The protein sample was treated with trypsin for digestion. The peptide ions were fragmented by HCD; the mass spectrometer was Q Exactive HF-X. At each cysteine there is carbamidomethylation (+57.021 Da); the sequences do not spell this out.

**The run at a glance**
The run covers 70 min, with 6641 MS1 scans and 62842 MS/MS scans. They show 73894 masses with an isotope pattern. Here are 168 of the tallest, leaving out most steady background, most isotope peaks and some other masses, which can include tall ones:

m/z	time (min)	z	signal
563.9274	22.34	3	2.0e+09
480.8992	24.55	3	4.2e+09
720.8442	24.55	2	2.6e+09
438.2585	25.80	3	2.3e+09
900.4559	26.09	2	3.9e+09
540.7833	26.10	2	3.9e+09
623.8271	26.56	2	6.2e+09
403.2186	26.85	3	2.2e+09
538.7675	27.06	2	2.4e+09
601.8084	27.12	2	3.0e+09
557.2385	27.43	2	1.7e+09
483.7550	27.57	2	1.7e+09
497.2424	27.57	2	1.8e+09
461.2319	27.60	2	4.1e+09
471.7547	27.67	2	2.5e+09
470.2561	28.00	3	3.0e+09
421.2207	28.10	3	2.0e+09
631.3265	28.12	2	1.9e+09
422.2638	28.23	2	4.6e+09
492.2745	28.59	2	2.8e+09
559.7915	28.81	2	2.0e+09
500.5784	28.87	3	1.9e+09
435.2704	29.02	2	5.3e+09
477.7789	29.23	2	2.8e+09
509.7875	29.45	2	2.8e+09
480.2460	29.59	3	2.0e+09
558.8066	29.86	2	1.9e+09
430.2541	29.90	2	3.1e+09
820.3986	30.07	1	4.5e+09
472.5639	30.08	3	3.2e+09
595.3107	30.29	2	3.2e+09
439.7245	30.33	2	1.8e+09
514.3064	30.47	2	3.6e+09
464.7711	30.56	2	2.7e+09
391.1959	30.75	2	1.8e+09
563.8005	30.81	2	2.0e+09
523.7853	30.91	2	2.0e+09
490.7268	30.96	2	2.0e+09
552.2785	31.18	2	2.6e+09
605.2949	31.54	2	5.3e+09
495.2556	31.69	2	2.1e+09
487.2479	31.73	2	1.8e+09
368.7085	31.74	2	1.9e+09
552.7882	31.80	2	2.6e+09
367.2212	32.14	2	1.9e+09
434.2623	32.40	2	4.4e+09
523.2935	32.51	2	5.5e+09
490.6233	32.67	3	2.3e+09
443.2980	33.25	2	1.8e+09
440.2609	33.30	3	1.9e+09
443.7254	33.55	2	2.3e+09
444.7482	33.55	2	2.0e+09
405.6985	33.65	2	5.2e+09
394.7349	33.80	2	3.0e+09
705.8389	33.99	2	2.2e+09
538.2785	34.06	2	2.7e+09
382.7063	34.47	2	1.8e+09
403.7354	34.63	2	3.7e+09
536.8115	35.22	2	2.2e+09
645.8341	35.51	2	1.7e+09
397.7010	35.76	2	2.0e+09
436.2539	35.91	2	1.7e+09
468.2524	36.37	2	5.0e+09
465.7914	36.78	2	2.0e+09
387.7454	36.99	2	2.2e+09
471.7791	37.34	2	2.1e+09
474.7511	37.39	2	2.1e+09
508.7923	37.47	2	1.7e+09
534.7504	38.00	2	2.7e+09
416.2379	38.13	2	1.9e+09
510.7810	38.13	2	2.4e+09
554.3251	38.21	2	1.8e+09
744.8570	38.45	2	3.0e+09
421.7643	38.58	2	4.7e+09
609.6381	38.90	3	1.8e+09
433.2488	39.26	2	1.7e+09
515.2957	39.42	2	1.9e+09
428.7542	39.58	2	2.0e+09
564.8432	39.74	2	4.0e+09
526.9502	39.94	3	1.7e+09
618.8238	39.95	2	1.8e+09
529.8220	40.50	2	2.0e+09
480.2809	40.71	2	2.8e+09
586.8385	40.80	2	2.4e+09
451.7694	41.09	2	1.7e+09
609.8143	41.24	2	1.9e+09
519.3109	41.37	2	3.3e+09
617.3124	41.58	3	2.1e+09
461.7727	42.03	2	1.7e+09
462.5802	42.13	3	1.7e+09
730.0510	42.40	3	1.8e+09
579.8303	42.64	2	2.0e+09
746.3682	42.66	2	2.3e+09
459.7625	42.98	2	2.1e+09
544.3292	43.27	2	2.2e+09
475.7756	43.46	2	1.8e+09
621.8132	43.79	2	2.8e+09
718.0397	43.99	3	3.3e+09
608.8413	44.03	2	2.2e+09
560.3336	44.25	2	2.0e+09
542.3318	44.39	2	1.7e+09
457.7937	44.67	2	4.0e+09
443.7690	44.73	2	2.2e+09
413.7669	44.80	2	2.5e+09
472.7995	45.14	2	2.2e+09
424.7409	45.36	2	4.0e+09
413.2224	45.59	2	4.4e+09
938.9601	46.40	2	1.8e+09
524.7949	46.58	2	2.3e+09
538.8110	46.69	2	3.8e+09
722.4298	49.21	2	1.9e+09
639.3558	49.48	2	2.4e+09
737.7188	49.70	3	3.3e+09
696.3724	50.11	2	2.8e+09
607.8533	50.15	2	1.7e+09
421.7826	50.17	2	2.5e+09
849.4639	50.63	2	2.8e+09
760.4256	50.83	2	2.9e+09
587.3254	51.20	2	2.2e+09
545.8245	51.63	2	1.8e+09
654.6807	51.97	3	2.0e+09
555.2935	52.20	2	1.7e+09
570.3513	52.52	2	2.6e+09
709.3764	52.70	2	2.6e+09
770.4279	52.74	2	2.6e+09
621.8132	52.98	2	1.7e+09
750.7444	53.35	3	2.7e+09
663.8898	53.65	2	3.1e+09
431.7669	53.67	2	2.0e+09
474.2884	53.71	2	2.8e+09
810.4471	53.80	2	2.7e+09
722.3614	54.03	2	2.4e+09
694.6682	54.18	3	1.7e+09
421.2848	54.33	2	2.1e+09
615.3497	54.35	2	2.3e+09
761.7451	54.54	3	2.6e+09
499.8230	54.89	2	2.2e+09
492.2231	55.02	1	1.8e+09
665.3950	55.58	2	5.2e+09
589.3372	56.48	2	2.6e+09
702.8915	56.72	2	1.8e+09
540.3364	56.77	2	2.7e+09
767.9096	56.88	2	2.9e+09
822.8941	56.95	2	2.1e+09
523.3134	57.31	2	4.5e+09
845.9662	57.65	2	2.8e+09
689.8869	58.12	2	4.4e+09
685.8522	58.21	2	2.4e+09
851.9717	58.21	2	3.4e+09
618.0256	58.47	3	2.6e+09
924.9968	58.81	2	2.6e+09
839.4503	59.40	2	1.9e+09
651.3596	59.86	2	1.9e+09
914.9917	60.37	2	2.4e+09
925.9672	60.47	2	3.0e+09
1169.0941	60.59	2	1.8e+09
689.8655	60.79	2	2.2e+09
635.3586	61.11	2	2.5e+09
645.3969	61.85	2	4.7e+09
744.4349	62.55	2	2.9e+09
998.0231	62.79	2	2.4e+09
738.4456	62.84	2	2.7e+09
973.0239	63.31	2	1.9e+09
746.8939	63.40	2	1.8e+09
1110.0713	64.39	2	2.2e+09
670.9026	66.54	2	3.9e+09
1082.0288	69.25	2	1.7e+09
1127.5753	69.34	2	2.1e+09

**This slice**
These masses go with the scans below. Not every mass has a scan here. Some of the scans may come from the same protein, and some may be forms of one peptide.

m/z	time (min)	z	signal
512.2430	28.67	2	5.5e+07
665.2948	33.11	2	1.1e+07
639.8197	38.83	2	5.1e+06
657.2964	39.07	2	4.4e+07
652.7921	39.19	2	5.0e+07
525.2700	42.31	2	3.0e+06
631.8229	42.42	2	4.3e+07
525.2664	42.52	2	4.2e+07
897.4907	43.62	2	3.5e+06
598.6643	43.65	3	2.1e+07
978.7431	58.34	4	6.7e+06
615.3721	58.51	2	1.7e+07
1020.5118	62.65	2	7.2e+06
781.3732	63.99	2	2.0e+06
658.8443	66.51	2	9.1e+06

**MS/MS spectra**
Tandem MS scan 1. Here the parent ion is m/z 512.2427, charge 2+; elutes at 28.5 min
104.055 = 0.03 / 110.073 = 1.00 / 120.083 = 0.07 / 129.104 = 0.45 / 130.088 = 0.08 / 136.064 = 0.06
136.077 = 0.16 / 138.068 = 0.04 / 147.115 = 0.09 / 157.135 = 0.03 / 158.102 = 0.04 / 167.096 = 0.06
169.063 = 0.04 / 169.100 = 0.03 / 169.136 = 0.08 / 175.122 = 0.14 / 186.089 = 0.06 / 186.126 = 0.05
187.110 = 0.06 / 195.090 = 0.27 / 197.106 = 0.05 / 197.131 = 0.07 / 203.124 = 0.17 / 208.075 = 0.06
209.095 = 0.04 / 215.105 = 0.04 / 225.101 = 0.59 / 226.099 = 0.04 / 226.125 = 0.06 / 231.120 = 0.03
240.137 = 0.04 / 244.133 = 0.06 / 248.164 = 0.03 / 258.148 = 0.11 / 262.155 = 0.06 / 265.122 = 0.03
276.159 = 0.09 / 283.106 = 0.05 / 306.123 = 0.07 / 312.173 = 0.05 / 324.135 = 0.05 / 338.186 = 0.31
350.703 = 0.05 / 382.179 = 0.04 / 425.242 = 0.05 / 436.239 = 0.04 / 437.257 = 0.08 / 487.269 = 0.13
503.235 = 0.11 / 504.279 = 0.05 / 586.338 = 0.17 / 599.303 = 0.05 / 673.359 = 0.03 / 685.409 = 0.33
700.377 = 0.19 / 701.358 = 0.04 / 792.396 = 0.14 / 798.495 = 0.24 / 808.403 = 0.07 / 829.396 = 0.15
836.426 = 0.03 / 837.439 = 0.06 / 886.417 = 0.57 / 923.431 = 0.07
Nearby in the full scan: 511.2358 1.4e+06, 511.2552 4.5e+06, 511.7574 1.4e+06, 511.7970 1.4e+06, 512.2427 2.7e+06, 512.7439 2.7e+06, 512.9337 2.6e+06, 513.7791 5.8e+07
Assignments: y1 +R 175.122, y3 +FN 436.239, y4 +Y 599.303, y6 +ET 829.396, y7 +G 886.417, b2 +HG 195.090, b3 +E 324.135, b3-H2O 306.123, a2 167.096, precursor-H2O++ 503.235, immonium H 110.073, immonium F 120.083, immonium Y 136.077
Call: HGETYFNR, 99%
Likely co-fragmented peptide: SHIVVGTPGR, 2+, precursor 511.80. Ions: b2 225.101, b3 338.186, b4 437.257, y5 487.269, y6 586.338, y7 685.409, y8 798.495

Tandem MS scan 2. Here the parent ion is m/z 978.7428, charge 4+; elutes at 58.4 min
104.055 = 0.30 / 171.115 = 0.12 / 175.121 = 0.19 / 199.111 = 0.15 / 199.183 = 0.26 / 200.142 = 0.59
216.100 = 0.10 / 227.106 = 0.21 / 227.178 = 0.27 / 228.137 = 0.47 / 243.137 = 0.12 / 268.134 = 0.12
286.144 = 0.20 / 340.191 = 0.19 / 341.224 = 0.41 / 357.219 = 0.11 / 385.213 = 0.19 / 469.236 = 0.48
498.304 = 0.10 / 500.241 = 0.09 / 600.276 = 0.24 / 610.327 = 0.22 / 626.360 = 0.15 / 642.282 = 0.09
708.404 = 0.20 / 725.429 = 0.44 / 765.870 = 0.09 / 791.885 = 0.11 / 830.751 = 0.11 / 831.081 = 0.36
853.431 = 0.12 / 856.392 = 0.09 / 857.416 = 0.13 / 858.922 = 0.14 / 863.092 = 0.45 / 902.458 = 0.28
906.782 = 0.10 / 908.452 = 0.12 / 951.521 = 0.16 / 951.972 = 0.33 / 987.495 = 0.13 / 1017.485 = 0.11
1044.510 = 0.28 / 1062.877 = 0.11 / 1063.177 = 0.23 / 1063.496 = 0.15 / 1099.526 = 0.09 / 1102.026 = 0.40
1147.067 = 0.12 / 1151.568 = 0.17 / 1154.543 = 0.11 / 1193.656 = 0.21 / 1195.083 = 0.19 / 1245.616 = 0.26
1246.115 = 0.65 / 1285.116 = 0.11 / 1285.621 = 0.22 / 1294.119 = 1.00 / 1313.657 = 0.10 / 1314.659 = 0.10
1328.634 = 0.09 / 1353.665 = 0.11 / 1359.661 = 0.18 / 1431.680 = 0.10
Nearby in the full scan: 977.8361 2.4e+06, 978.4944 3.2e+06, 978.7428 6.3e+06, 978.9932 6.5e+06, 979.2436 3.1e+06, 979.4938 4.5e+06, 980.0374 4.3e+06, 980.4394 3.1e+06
Assignments: y1 +R 175.121, y7 902.458, y8 +D 1017.485, y9 +H 1154.543, y11 +NY 1431.680, y12++ +V 765.870, y14++ +SV 858.922, y15++ +V 908.452, y16++ +S 951.972, y17++ +A 987.495, y18++ +N 1044.510, y19++ +D 1102.026, y20++ +V 1151.568, y21++ +S 1195.083, y22++ +T 1245.616, y22+++ 830.751, y23++ +P 1294.119, y23+++ 863.092, y24++ +M 1359.661, y24+++ 906.782, b2 +NL 228.137, b3 +L 341.224, b6 +N(deam)GI 626.360, b7 +V 725.429, b9 +PE 951.521, b11 +LE 1193.656, y8-H2O++ 500.241, y23-H2O++ 1285.116, y23-NH3++ 1285.621, b7-NH3 708.404, a2 200.142, int(GI) 171.115, int(PT) 199.111, int(LL-CO) 199.183, int(PE) 227.106, int(LL) 227.178, int(EL) 243.137, int(LN(deam)G) 286.144, int(PEL) 340.191, int(N(deam)GIV) 385.213, int(PELE) 469.236, int(PELEM) 600.276, immonium M 104.055, y22+++ iso1 831.081, y22++ iso1 1246.115
Call: NLLN(deam)GIVPELEMPTSVDNASVSVVNYHDGQYHLER selected as M+1, 90%

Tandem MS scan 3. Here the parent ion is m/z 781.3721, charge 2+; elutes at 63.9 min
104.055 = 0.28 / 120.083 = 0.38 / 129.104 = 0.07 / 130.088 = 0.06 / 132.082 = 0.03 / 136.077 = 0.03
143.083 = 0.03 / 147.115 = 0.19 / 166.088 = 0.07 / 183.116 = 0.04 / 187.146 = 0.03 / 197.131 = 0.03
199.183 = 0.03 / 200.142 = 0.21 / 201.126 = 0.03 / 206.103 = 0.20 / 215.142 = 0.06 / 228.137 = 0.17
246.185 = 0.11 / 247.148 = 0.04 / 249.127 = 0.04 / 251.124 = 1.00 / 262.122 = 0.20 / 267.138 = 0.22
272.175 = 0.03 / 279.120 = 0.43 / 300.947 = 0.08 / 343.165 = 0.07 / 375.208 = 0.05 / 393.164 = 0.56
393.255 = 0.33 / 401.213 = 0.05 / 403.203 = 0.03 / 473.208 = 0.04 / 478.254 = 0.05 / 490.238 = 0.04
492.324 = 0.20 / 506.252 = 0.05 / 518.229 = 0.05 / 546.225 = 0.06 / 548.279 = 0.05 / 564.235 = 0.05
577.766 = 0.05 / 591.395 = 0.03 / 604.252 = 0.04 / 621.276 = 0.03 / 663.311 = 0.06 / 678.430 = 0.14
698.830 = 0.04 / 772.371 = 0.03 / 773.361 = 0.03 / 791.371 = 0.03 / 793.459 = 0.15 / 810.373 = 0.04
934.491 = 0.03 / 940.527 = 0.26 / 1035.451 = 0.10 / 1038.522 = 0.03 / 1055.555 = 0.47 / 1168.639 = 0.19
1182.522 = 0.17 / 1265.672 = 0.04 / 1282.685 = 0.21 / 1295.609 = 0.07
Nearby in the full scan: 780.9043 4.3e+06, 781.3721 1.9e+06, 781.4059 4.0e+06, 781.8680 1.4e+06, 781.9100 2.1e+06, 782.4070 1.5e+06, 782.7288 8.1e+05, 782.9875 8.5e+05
Assignments: y1 +F 166.088, y2 +T 267.138, b2 +AA 143.083, b8 791.371, b10 +ED 1035.451, b10++ 518.229, b11 +F 1182.522, b12 +L 1295.609, b13++ +T 698.830, y2-H2O 249.127, b8-H2O 773.361, precursor-H2O++ 772.371, immonium F 120.083
Call: AADPLHDAEDFLTF, 80%

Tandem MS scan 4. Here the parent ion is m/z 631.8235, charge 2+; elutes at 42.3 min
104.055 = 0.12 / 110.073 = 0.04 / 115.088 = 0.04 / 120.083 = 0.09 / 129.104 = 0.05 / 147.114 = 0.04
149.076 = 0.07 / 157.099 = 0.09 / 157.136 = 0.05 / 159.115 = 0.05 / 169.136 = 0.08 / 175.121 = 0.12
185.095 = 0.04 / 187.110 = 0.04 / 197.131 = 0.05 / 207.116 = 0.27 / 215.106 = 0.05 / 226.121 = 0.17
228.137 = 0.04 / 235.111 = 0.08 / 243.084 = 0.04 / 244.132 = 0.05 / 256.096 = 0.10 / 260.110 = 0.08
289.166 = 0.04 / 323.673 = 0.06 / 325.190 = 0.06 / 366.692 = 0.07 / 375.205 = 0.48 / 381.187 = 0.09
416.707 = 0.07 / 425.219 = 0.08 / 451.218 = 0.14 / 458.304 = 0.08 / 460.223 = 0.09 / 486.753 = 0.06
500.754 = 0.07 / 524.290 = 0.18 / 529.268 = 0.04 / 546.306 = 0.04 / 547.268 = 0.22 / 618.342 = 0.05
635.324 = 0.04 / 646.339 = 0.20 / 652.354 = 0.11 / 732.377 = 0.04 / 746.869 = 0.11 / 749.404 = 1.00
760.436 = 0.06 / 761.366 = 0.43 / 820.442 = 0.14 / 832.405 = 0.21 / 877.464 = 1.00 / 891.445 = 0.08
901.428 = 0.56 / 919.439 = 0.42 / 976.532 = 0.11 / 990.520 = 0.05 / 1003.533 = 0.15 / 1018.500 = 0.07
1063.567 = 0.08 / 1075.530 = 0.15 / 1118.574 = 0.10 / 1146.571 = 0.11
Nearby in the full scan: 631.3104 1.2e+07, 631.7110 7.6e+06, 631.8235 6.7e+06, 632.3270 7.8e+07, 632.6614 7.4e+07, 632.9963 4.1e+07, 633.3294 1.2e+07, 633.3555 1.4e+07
Assignments: y1 +K 147.114, y4 +PLT 458.304, y9 1003.533, b2 +MQ 260.110, b2-NH3 243.084, immonium M 104.055
Call: MQGWSNTPLTK, 85%

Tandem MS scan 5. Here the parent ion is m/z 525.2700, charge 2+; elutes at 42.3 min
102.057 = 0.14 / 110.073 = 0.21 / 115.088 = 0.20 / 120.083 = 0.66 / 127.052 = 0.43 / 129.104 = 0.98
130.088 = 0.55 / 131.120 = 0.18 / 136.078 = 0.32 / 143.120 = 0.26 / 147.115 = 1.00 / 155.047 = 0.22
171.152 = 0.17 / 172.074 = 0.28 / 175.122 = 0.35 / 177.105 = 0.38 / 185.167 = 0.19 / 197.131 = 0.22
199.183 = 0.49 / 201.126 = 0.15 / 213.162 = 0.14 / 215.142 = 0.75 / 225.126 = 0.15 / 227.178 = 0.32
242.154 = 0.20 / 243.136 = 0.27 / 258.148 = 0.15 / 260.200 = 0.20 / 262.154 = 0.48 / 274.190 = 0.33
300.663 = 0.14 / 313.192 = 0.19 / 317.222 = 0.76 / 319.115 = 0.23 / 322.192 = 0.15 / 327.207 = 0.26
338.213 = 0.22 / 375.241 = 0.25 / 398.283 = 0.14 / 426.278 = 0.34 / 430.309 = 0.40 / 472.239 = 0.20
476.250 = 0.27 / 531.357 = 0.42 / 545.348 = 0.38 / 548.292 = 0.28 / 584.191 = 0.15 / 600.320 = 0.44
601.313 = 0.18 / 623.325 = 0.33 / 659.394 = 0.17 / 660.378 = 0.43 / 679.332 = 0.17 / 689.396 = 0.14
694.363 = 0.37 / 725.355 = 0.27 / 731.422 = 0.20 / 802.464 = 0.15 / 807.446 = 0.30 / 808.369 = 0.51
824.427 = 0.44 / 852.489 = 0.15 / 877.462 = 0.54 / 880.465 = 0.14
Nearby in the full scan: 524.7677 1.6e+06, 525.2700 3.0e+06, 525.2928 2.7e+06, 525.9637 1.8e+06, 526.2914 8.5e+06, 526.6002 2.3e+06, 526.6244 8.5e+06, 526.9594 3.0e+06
Assignments: y1 +R 175.122, y2 +F 322.192, y4 +PE 548.292, y5 +M 679.332, b2 +IQ 242.154, b2-NH3 225.126, immonium E 102.057, immonium F 120.083
Call: IQEMPEFR, 90%

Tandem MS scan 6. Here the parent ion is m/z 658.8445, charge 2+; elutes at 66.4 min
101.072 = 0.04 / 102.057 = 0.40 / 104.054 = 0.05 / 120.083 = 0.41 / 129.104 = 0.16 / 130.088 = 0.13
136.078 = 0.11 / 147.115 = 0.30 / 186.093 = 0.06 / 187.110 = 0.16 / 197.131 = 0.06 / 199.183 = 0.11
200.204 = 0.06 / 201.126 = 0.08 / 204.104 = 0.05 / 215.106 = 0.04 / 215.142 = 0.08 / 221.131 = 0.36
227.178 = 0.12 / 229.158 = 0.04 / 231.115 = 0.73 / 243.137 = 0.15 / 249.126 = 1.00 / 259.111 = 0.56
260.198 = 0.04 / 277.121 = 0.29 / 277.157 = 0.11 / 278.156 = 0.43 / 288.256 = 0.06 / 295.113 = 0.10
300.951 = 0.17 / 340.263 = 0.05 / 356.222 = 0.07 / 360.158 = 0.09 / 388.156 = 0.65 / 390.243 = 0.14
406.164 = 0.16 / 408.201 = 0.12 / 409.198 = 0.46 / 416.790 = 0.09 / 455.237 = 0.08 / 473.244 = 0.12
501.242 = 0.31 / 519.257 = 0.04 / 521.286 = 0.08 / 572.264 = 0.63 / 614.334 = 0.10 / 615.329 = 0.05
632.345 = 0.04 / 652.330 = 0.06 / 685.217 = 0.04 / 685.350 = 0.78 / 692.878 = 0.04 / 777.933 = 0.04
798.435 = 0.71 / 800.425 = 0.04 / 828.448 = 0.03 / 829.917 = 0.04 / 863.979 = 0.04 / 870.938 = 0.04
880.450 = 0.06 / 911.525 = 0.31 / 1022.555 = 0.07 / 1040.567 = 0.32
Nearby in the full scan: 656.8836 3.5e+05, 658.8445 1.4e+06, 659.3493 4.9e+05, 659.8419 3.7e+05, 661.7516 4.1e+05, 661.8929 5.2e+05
Assignments: y1 +K 147.115, y2 +M 278.156, y3 +M 409.198, y4 +Y 572.264, y5 +L 685.350, y6 +L 798.435, y7 +L 911.525, y8 +E 1040.567, b2 +EF 277.121, b3 +E 406.164, b4 +L 519.257, y1-H2O 129.104, y1-NH3 130.088, y8-H2O 1022.555, b2-H2O 259.111, b3-H2O 388.156, b4-H2O 501.242, a1 102.057, a2 249.126, int(LL-CO) 199.183, int(EL-CO) 215.142, int(LL) 227.178, int(EL) 243.137, int(LY) 277.157, int(YM) 295.113, int(LLL) 340.263, int(ELL) 356.222, int(LLY) 390.243, int(LYM) 408.201, int(LLYM) 521.286, immonium M 104.054, immonium F 120.083, immonium Y 136.078
Call: EFELLLYMMK, 99%

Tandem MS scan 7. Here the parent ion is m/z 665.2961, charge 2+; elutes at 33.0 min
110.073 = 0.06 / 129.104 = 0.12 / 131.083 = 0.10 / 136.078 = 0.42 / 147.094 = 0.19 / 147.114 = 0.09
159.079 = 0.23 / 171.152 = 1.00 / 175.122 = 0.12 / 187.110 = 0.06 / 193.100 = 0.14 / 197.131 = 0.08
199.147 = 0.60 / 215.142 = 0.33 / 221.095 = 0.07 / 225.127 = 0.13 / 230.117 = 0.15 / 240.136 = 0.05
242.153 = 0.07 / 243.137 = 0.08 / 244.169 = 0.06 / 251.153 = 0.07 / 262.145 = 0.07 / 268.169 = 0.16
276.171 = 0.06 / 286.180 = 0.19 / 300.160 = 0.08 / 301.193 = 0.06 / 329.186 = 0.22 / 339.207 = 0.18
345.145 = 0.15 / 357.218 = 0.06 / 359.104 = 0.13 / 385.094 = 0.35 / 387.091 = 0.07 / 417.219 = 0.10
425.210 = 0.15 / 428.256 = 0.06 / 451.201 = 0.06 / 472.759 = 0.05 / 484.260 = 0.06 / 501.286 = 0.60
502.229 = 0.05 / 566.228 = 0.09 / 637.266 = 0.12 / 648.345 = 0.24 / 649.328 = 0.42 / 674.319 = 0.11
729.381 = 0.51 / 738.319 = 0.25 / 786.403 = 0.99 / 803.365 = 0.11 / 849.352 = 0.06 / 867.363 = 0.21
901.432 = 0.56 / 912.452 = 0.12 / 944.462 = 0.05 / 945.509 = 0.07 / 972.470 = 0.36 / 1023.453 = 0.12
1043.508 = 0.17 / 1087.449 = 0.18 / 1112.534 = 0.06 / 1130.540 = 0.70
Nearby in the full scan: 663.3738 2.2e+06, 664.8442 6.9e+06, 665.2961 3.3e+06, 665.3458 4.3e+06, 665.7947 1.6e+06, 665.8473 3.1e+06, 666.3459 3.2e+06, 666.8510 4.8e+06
Assignments: y1 +R 175.122, y3 +EM(ox) 451.201, y4 +D 566.228, y5 +A 637.266, y6 +T 738.319, y7 +E 867.363, y9 +GY 1087.449, b2 +EL 243.137, b3 +G 300.160, y4-CH4SO 502.229, y6-CH4SO 674.319, y7-CH4SO 803.365, y7-H2O 849.352, y9-CH4SO 1023.453, b2-H2O 225.127, a2 215.142, immonium Y 136.078
Call: ELGYETADEM(ox)R, 99%

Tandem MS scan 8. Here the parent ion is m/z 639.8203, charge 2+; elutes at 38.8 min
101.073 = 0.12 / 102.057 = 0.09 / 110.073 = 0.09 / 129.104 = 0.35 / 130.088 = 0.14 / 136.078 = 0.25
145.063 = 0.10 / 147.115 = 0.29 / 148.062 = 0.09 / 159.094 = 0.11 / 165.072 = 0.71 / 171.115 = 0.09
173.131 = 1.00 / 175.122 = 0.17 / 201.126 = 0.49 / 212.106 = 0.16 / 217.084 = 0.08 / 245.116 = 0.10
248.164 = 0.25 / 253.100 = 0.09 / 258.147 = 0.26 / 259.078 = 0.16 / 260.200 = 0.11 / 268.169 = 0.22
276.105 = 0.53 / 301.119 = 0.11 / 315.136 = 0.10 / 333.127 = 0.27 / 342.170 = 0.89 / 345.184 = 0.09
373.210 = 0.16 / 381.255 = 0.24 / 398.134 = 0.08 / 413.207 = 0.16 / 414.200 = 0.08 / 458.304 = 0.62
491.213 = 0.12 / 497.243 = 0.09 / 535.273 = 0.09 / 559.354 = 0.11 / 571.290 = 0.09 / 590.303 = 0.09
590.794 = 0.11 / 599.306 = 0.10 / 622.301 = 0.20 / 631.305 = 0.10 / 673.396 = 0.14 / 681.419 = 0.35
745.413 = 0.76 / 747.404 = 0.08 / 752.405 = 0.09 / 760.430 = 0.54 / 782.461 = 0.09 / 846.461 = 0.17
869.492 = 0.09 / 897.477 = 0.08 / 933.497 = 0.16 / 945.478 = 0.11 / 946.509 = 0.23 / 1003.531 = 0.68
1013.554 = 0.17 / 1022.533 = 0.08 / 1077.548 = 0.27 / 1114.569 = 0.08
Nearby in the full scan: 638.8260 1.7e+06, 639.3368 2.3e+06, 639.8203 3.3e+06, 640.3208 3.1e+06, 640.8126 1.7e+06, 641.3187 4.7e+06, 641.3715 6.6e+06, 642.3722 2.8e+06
Compared with scan 4, this peptide measures about 15.99 Da heavier. The peaks in common include that scan's y1, y4 and y9. Shifted by that mass: scan 4's b2 to 276.105.
Assignments: y1 +K 147.115, y2 +T 248.164, y4 +PL 458.304, y5 +T 559.354, y6 +N 673.396, y7 +S 760.430, y8 +W 946.509, y9 +G 1003.531, b2 +M(ox)Q 276.105, b3 +G 333.127, y1-H2O 129.104, y1-NH3 130.088, y10-NH3 1114.569, b2-CH4SO 212.106, b2-NH3 259.078, precursor-NH3++ 631.305, immonium Q 101.073, immonium W 159.094
Call: M(ox)QGWSNTPLTK, 99%
Likely co-fragmented peptide: SLGSSTPINM(ox)VR, 2+, precursor 639.34. Ions: y1 175.122, b2 201.126, b3 258.147, b4 345.184, y4 535.273, y6 745.413, y7 846.461, y8 933.497, y10 1077.548

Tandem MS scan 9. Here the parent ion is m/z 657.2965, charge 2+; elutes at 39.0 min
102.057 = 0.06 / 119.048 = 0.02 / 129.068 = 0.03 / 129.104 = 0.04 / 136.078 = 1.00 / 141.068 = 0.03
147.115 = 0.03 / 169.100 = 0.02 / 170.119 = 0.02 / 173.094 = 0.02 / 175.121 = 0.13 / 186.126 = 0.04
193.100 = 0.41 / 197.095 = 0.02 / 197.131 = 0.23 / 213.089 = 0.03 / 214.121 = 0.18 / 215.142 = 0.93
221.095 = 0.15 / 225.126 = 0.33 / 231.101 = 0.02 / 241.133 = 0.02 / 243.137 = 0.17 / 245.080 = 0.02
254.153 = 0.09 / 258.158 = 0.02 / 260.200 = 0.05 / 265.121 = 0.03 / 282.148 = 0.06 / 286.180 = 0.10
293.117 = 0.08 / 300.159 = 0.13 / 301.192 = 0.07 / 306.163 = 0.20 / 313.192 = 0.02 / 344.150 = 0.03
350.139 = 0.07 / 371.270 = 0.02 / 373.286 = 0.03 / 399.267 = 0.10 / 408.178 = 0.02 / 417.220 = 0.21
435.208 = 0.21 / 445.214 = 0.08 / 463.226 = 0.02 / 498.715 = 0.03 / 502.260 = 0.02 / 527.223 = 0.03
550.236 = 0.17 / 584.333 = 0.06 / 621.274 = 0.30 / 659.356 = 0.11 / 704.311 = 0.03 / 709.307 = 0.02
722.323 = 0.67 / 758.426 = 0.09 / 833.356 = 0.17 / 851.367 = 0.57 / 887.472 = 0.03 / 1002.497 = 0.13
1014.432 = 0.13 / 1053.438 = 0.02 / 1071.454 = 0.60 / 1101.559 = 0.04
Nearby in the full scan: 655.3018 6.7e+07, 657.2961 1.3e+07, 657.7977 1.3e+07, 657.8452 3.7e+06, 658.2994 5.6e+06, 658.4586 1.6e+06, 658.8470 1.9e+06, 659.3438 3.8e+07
Relative to scan 7, this peptide measures about 16.00 Da lighter. Shared peaks include scan 7's b2, b3 and y1. Moved by the same mass: that scan's y3 to 435.208, y4 to 550.236, y5 to 621.274, y6 to 722.323, y7 to 851.367.
Assignments: y1 +R 175.121, y2 +M 306.163, y3 +E 435.208, y4 +D 550.236, y5 +A 621.274, y6 +T 722.323, y7 +E 851.367, y8 +Y 1014.432, y9 +G 1071.454, b2 +EL 243.137, b3 +G 300.159, b4 +Y 463.226, y6-H2O 704.311, y7-H2O 833.356, y8-H2O++ 498.715, y9-H2O 1053.438, y9-H2O++ 527.223, b2-H2O 225.126, b3-H2O 282.148, b4-H2O 445.214, a1 102.057, a2 215.142, int(TA) 173.094, int(GY-CO) 193.100, int(ET-H2O) 213.089, int(GY) 221.095, int(ET) 231.101, int(DE) 245.080, int(YE-CO) 265.121, int(YE) 293.117, int(GYE) 350.139, immonium Y 136.078
Call: ELGYETADEMR, 99%

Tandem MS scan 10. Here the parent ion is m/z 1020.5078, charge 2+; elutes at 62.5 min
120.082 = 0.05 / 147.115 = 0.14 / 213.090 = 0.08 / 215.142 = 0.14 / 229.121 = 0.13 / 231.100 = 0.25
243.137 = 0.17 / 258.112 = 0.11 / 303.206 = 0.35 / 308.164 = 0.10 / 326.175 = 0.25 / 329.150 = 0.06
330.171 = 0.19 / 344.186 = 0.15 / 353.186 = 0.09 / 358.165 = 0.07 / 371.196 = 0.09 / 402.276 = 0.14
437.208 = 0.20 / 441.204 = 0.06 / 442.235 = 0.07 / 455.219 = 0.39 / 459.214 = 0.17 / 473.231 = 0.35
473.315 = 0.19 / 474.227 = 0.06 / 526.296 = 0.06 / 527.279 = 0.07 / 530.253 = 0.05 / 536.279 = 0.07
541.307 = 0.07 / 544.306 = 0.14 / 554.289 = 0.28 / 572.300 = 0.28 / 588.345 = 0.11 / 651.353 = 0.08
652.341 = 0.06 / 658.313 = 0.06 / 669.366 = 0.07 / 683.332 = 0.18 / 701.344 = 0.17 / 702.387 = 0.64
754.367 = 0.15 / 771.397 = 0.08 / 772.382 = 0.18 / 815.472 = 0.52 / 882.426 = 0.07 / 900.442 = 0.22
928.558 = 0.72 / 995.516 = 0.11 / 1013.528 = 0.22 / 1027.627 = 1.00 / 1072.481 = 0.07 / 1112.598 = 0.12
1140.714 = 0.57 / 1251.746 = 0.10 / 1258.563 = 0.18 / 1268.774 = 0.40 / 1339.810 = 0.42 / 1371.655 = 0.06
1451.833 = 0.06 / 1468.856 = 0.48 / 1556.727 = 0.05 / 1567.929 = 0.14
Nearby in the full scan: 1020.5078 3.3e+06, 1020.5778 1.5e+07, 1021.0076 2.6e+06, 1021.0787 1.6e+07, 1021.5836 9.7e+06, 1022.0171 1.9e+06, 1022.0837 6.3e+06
Assignments: y9 1072.481, y10 +W 1258.563, y11 +I 1371.655, y13 +NA 1556.727, b2 +EQ 258.112, b3 +L 371.196, b6 +LNA 669.366, b3-H2O 353.186, b6-H2O 651.353, b6-NH3 652.341, immonium F 120.082
Call: EQLLNAIWNFDYAGETR, 90%
Likely co-fragmented peptide: ELTEVEAQIVLINDAVGVK, 2+, precursor 1020.57. Ions: y1 147.115, b2 243.137, y3 303.206, b3 344.186, y4 402.276, b4 473.231, y5 473.315, b5 572.300, y6 588.345, b6 701.344, y7 702.387, b7 772.382, y8 815.472, b8 900.442, y9 928.558, b9 1013.528, y10 1027.627, b10 1112.598, y11 1140.714, y12 1268.774, y13 1339.810, y14 1468.856, y15 1567.929

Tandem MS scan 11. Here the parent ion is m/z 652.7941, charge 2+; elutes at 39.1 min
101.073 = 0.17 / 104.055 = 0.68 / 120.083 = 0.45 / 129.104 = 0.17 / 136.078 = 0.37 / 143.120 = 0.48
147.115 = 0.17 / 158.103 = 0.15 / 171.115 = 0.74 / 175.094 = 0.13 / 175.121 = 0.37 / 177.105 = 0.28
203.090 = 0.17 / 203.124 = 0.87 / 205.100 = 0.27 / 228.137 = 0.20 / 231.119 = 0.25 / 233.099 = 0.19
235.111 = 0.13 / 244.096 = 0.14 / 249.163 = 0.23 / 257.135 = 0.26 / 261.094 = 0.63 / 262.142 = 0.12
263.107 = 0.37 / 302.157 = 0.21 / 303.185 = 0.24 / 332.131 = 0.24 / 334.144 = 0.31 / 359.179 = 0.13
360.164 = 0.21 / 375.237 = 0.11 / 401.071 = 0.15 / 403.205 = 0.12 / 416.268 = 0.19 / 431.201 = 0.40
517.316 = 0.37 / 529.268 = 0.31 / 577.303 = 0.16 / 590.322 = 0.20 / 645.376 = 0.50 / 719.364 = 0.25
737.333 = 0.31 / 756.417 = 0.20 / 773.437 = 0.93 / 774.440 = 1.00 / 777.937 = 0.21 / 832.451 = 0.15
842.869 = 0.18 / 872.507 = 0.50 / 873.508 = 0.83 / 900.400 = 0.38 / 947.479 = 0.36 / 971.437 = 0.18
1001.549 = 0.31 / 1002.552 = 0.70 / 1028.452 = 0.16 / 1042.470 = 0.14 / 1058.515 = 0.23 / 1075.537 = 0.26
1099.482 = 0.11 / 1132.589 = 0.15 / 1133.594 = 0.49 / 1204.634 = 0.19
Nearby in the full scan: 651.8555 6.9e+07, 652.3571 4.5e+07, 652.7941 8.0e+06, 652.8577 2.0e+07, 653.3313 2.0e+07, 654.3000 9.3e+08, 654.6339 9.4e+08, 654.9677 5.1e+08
Assignments: y1 +R 175.121, y3 +LS 375.237, y5 +SD 577.303, y6 +C 737.333, y7 +Y 900.400, y8 +A 971.437, y9 +A 1042.470, b2 +FD 263.107, b3 +A 334.144, y6-H2O++ 360.164, a2 235.111, immonium F 120.083, immonium Y 136.078
Call: FDAAYCSDLSR, 99%
Likely co-fragmented peptide: VAMEVQQTLQR, 2+, precursor 651.85. Ions: b2 171.115, b3 302.157, y3 416.268, b4 431.201, y4 517.316, y5 645.376, y6 773.437, y7 872.507, y8 1001.549, y9 1132.589

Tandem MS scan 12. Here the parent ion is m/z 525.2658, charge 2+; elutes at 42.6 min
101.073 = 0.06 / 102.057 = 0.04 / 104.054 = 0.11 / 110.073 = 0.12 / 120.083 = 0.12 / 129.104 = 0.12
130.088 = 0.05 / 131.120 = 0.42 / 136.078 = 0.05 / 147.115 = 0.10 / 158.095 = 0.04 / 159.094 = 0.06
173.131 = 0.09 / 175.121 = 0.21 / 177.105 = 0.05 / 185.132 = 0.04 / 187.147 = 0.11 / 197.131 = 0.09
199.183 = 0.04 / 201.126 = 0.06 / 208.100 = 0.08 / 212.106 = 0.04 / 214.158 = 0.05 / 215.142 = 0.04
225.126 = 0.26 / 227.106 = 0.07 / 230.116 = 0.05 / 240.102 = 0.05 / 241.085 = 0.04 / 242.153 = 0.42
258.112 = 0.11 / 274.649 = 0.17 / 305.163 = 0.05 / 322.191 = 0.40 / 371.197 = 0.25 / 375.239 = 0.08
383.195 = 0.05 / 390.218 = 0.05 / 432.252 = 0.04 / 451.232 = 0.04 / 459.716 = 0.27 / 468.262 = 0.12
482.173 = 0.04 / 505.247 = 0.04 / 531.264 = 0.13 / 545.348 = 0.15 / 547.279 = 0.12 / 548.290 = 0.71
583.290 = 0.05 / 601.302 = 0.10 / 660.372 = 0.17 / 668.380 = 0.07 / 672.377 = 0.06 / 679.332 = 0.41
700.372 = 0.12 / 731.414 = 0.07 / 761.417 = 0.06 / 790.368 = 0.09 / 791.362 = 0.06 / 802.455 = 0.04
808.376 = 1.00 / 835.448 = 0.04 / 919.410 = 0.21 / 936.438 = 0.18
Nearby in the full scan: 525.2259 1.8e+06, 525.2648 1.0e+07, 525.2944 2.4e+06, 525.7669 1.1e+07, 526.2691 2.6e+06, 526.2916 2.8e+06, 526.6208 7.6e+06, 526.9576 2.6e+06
Same precursor as scan 5 and at about the same time. Shared peaks include that scan's b2, y1, y2, y4 and y5.
Assignments: y1 +R 175.121, y2 +F 322.191, y3 +E 451.232, y4 +P 548.290, y4++ 274.649, y5 +M 679.332, y6 +E 808.376, y7 +Q 936.438, b2 +IQ 242.153, b3 +E 371.197, y1-NH3 158.095, y2-NH3 305.163, y4-NH3 531.264, y6-H2O 790.368, y7-NH3 919.410, y7-H2O++ 459.716, b2-NH3 225.126, a2 214.158, int(PE) 227.106, int(QE-CO) 230.116, int(QE-H2O) 240.102, int(QE) 258.112, immonium Q 101.073, immonium E 102.057, immonium M 104.054, immonium F 120.083
Call: IQEMPEFR, 99%

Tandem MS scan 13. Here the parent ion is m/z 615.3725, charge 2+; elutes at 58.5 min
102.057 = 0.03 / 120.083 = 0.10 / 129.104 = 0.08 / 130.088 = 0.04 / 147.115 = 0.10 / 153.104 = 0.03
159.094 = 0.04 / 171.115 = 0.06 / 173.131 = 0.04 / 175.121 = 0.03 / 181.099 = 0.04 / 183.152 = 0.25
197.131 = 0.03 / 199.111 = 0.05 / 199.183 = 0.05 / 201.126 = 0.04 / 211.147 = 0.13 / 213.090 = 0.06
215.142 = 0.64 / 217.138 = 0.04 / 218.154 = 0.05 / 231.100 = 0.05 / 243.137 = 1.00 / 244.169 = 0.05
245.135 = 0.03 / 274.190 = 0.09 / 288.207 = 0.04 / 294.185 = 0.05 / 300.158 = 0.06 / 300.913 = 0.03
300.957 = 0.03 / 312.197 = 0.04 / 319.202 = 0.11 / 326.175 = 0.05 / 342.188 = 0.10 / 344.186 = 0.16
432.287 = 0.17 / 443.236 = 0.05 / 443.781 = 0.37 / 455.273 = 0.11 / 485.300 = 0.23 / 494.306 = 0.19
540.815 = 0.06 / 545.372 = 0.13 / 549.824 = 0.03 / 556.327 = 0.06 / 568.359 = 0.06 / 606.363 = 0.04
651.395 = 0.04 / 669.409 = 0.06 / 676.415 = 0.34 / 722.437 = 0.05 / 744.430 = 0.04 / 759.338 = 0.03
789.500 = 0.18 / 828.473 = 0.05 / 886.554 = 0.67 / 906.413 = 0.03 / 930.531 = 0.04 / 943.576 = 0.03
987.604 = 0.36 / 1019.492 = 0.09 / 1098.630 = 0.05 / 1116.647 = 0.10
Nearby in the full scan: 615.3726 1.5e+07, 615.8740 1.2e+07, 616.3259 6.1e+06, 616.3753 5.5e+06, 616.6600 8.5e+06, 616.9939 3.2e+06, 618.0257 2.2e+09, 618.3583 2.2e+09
Assignments: y1 +K 147.115, y2 +A 218.154, y3 +T 319.202, y4 +L 432.287, y5 +I 545.372, y6 +M 676.415, y7 +I 789.500, y8 +P 886.554, y8++ 443.781, y9 +T 987.604, y9++ 494.306, y10 +E 1116.647, b2 +IE 243.137, b3 +T 344.186, y1-H2O 129.104, y1-NH3 130.088, y2-NH3 201.126, y9-H2O++ 485.300, y10-H2O 1098.630, y10-H2O++ 549.824, b3-H2O 326.175, a2 215.142, precursor-H2O++ 606.363, int(TP-CO) 171.115, int(TP-H2O) 181.099, int(PI-CO) 183.152, int(TP) 199.111, int(PI) 211.147, int(ET-H2O) 213.090, int(IM-CO) 217.138, int(ET) 231.100, int(IM) 245.135, int(TPI-H2O) 294.185, int(TPI) 312.197, int(PIM) 342.188, int(TPIM) 443.236, int(PIMI) 455.273, int(PIMIL) 568.359, int(PIMILT) 669.409, immonium E 102.057
Call: IETPIMILTAK, 99%

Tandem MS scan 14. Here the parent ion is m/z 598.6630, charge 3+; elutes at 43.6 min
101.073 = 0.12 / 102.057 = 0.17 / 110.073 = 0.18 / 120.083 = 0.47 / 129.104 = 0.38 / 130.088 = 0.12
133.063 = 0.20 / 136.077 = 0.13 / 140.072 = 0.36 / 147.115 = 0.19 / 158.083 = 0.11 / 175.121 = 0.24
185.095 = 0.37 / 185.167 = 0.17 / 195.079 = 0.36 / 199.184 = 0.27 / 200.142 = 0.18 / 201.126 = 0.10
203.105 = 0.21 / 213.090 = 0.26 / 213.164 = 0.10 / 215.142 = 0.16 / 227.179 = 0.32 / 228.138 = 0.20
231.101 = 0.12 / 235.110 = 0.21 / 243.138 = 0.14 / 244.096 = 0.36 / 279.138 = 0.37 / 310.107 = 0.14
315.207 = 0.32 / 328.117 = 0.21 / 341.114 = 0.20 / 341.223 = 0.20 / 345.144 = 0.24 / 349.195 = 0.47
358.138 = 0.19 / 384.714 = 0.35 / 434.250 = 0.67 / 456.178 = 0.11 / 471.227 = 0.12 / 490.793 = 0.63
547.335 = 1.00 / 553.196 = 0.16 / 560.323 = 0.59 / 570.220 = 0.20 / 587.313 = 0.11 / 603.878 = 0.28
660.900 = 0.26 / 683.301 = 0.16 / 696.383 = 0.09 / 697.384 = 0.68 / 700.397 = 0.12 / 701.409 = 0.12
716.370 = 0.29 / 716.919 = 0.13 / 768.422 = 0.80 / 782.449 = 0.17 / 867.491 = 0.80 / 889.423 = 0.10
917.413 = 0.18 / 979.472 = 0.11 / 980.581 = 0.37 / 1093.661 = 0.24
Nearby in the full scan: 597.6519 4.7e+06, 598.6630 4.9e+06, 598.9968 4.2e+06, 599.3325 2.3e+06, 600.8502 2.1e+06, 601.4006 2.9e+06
Assignments: y1 +R 175.121, y5 560.323, y6 +H 697.384, y6++ 349.195, y7 +A 768.422, y7++ 384.714, y8 +V 867.491, y8++ 434.250, y9 +I 980.581, y9++ 490.793, y10 +L 1093.661, y10++ 547.335, y11++ +I 603.878, y12++ +N 660.900, y14++ +DQ 782.449, b2 +ET 231.101, b2-H2O 213.090, b3-H2O 328.117, b4-H2O 456.178, b5-H2O 570.220, a1 102.057, a2 203.105, int(IV-CO) 185.167, int(IL-CO) 199.184, int(NI-CO) 200.142, int(IV) 213.164, int(TI) 215.142, int(IL) 227.179, int(NI) 228.138, int(DQ) 244.096, int(NIL) 341.223, int(TDQ) 345.144, int(DQN) 358.138, int(DQNI) 471.227, immonium Q 101.073, immonium H 110.073
Call: ETDQNILIVAHGNTIR, 99%

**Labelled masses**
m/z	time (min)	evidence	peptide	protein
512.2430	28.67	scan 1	HGETYFNR	Histidine phosphatase family protein (A0AAW9JUK8)
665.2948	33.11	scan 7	ELGYETADEM(ox)R	Histidine phosphatase family protein (A0AAW9JUK8)
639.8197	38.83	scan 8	M(ox)QGWSNTPLTK	Histidine phosphatase family protein (A0AAW9JUK8)
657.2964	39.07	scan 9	ELGYETADEMR	Histidine phosphatase family protein (A0AAW9JUK8)
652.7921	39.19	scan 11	FDAAYCSDLSR	Histidine phosphatase family protein (A0AAW9JUK8)
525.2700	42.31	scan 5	IQEMPEFR	Histidine phosphatase family protein (A0AAW9JUK8)
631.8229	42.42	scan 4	MQGWSNTPLTK	Histidine phosphatase family protein (A0AAW9JUK8)
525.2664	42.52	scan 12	IQEMPEFR	Histidine phosphatase family protein (A0AAW9JUK8)
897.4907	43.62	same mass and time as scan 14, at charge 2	ETDQNILIVAHGNTIR	Histidine phosphatase family protein (A0AAW9JUK8)
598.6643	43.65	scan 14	ETDQNILIVAHGNTIR	Histidine phosphatase family protein (A0AAW9JUK8)
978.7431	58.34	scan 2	NLLN(deam)GIVPELEMPTSVDNASVSVVNYHDGQYHLER selected as M+1	Histidine phosphatase family protein (A0AAW9JUK8)
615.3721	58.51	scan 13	IETPIMILTAK	Response regulator transcription factor (A0AAW9JQ28)
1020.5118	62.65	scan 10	EQLLNAIWNFDYAGETR	Response regulator transcription factor (A0AAW9JQ28)
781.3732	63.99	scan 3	AADPLHDAEDFLTF (uncertain)	Histidine phosphatase family protein (A0AAW9JUK8), if the peptide is right
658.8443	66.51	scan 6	EFELLLYMMK	Response regulator transcription factor (A0AAW9JQ28)

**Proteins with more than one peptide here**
- Scans 1, 2, 4, 5, 7, 8, 9, 11, 12 and 14: 7 peptides of Histidine phosphatase family protein (RAK27_00685, A0AAW9JUK8). These scans cover residues 12-19, 23-33, 51-61, 81-88, 110-120 and 164-214 of its 222 residues. Scan 3 may belong here too.
- Scans 6, 10 and 13: 3 peptides of Response regulator transcription factor (RAK27_08885, A0AAW9JQ28). These scans cover residues 72-82, 167-176 and 185-201 of its 239 residues.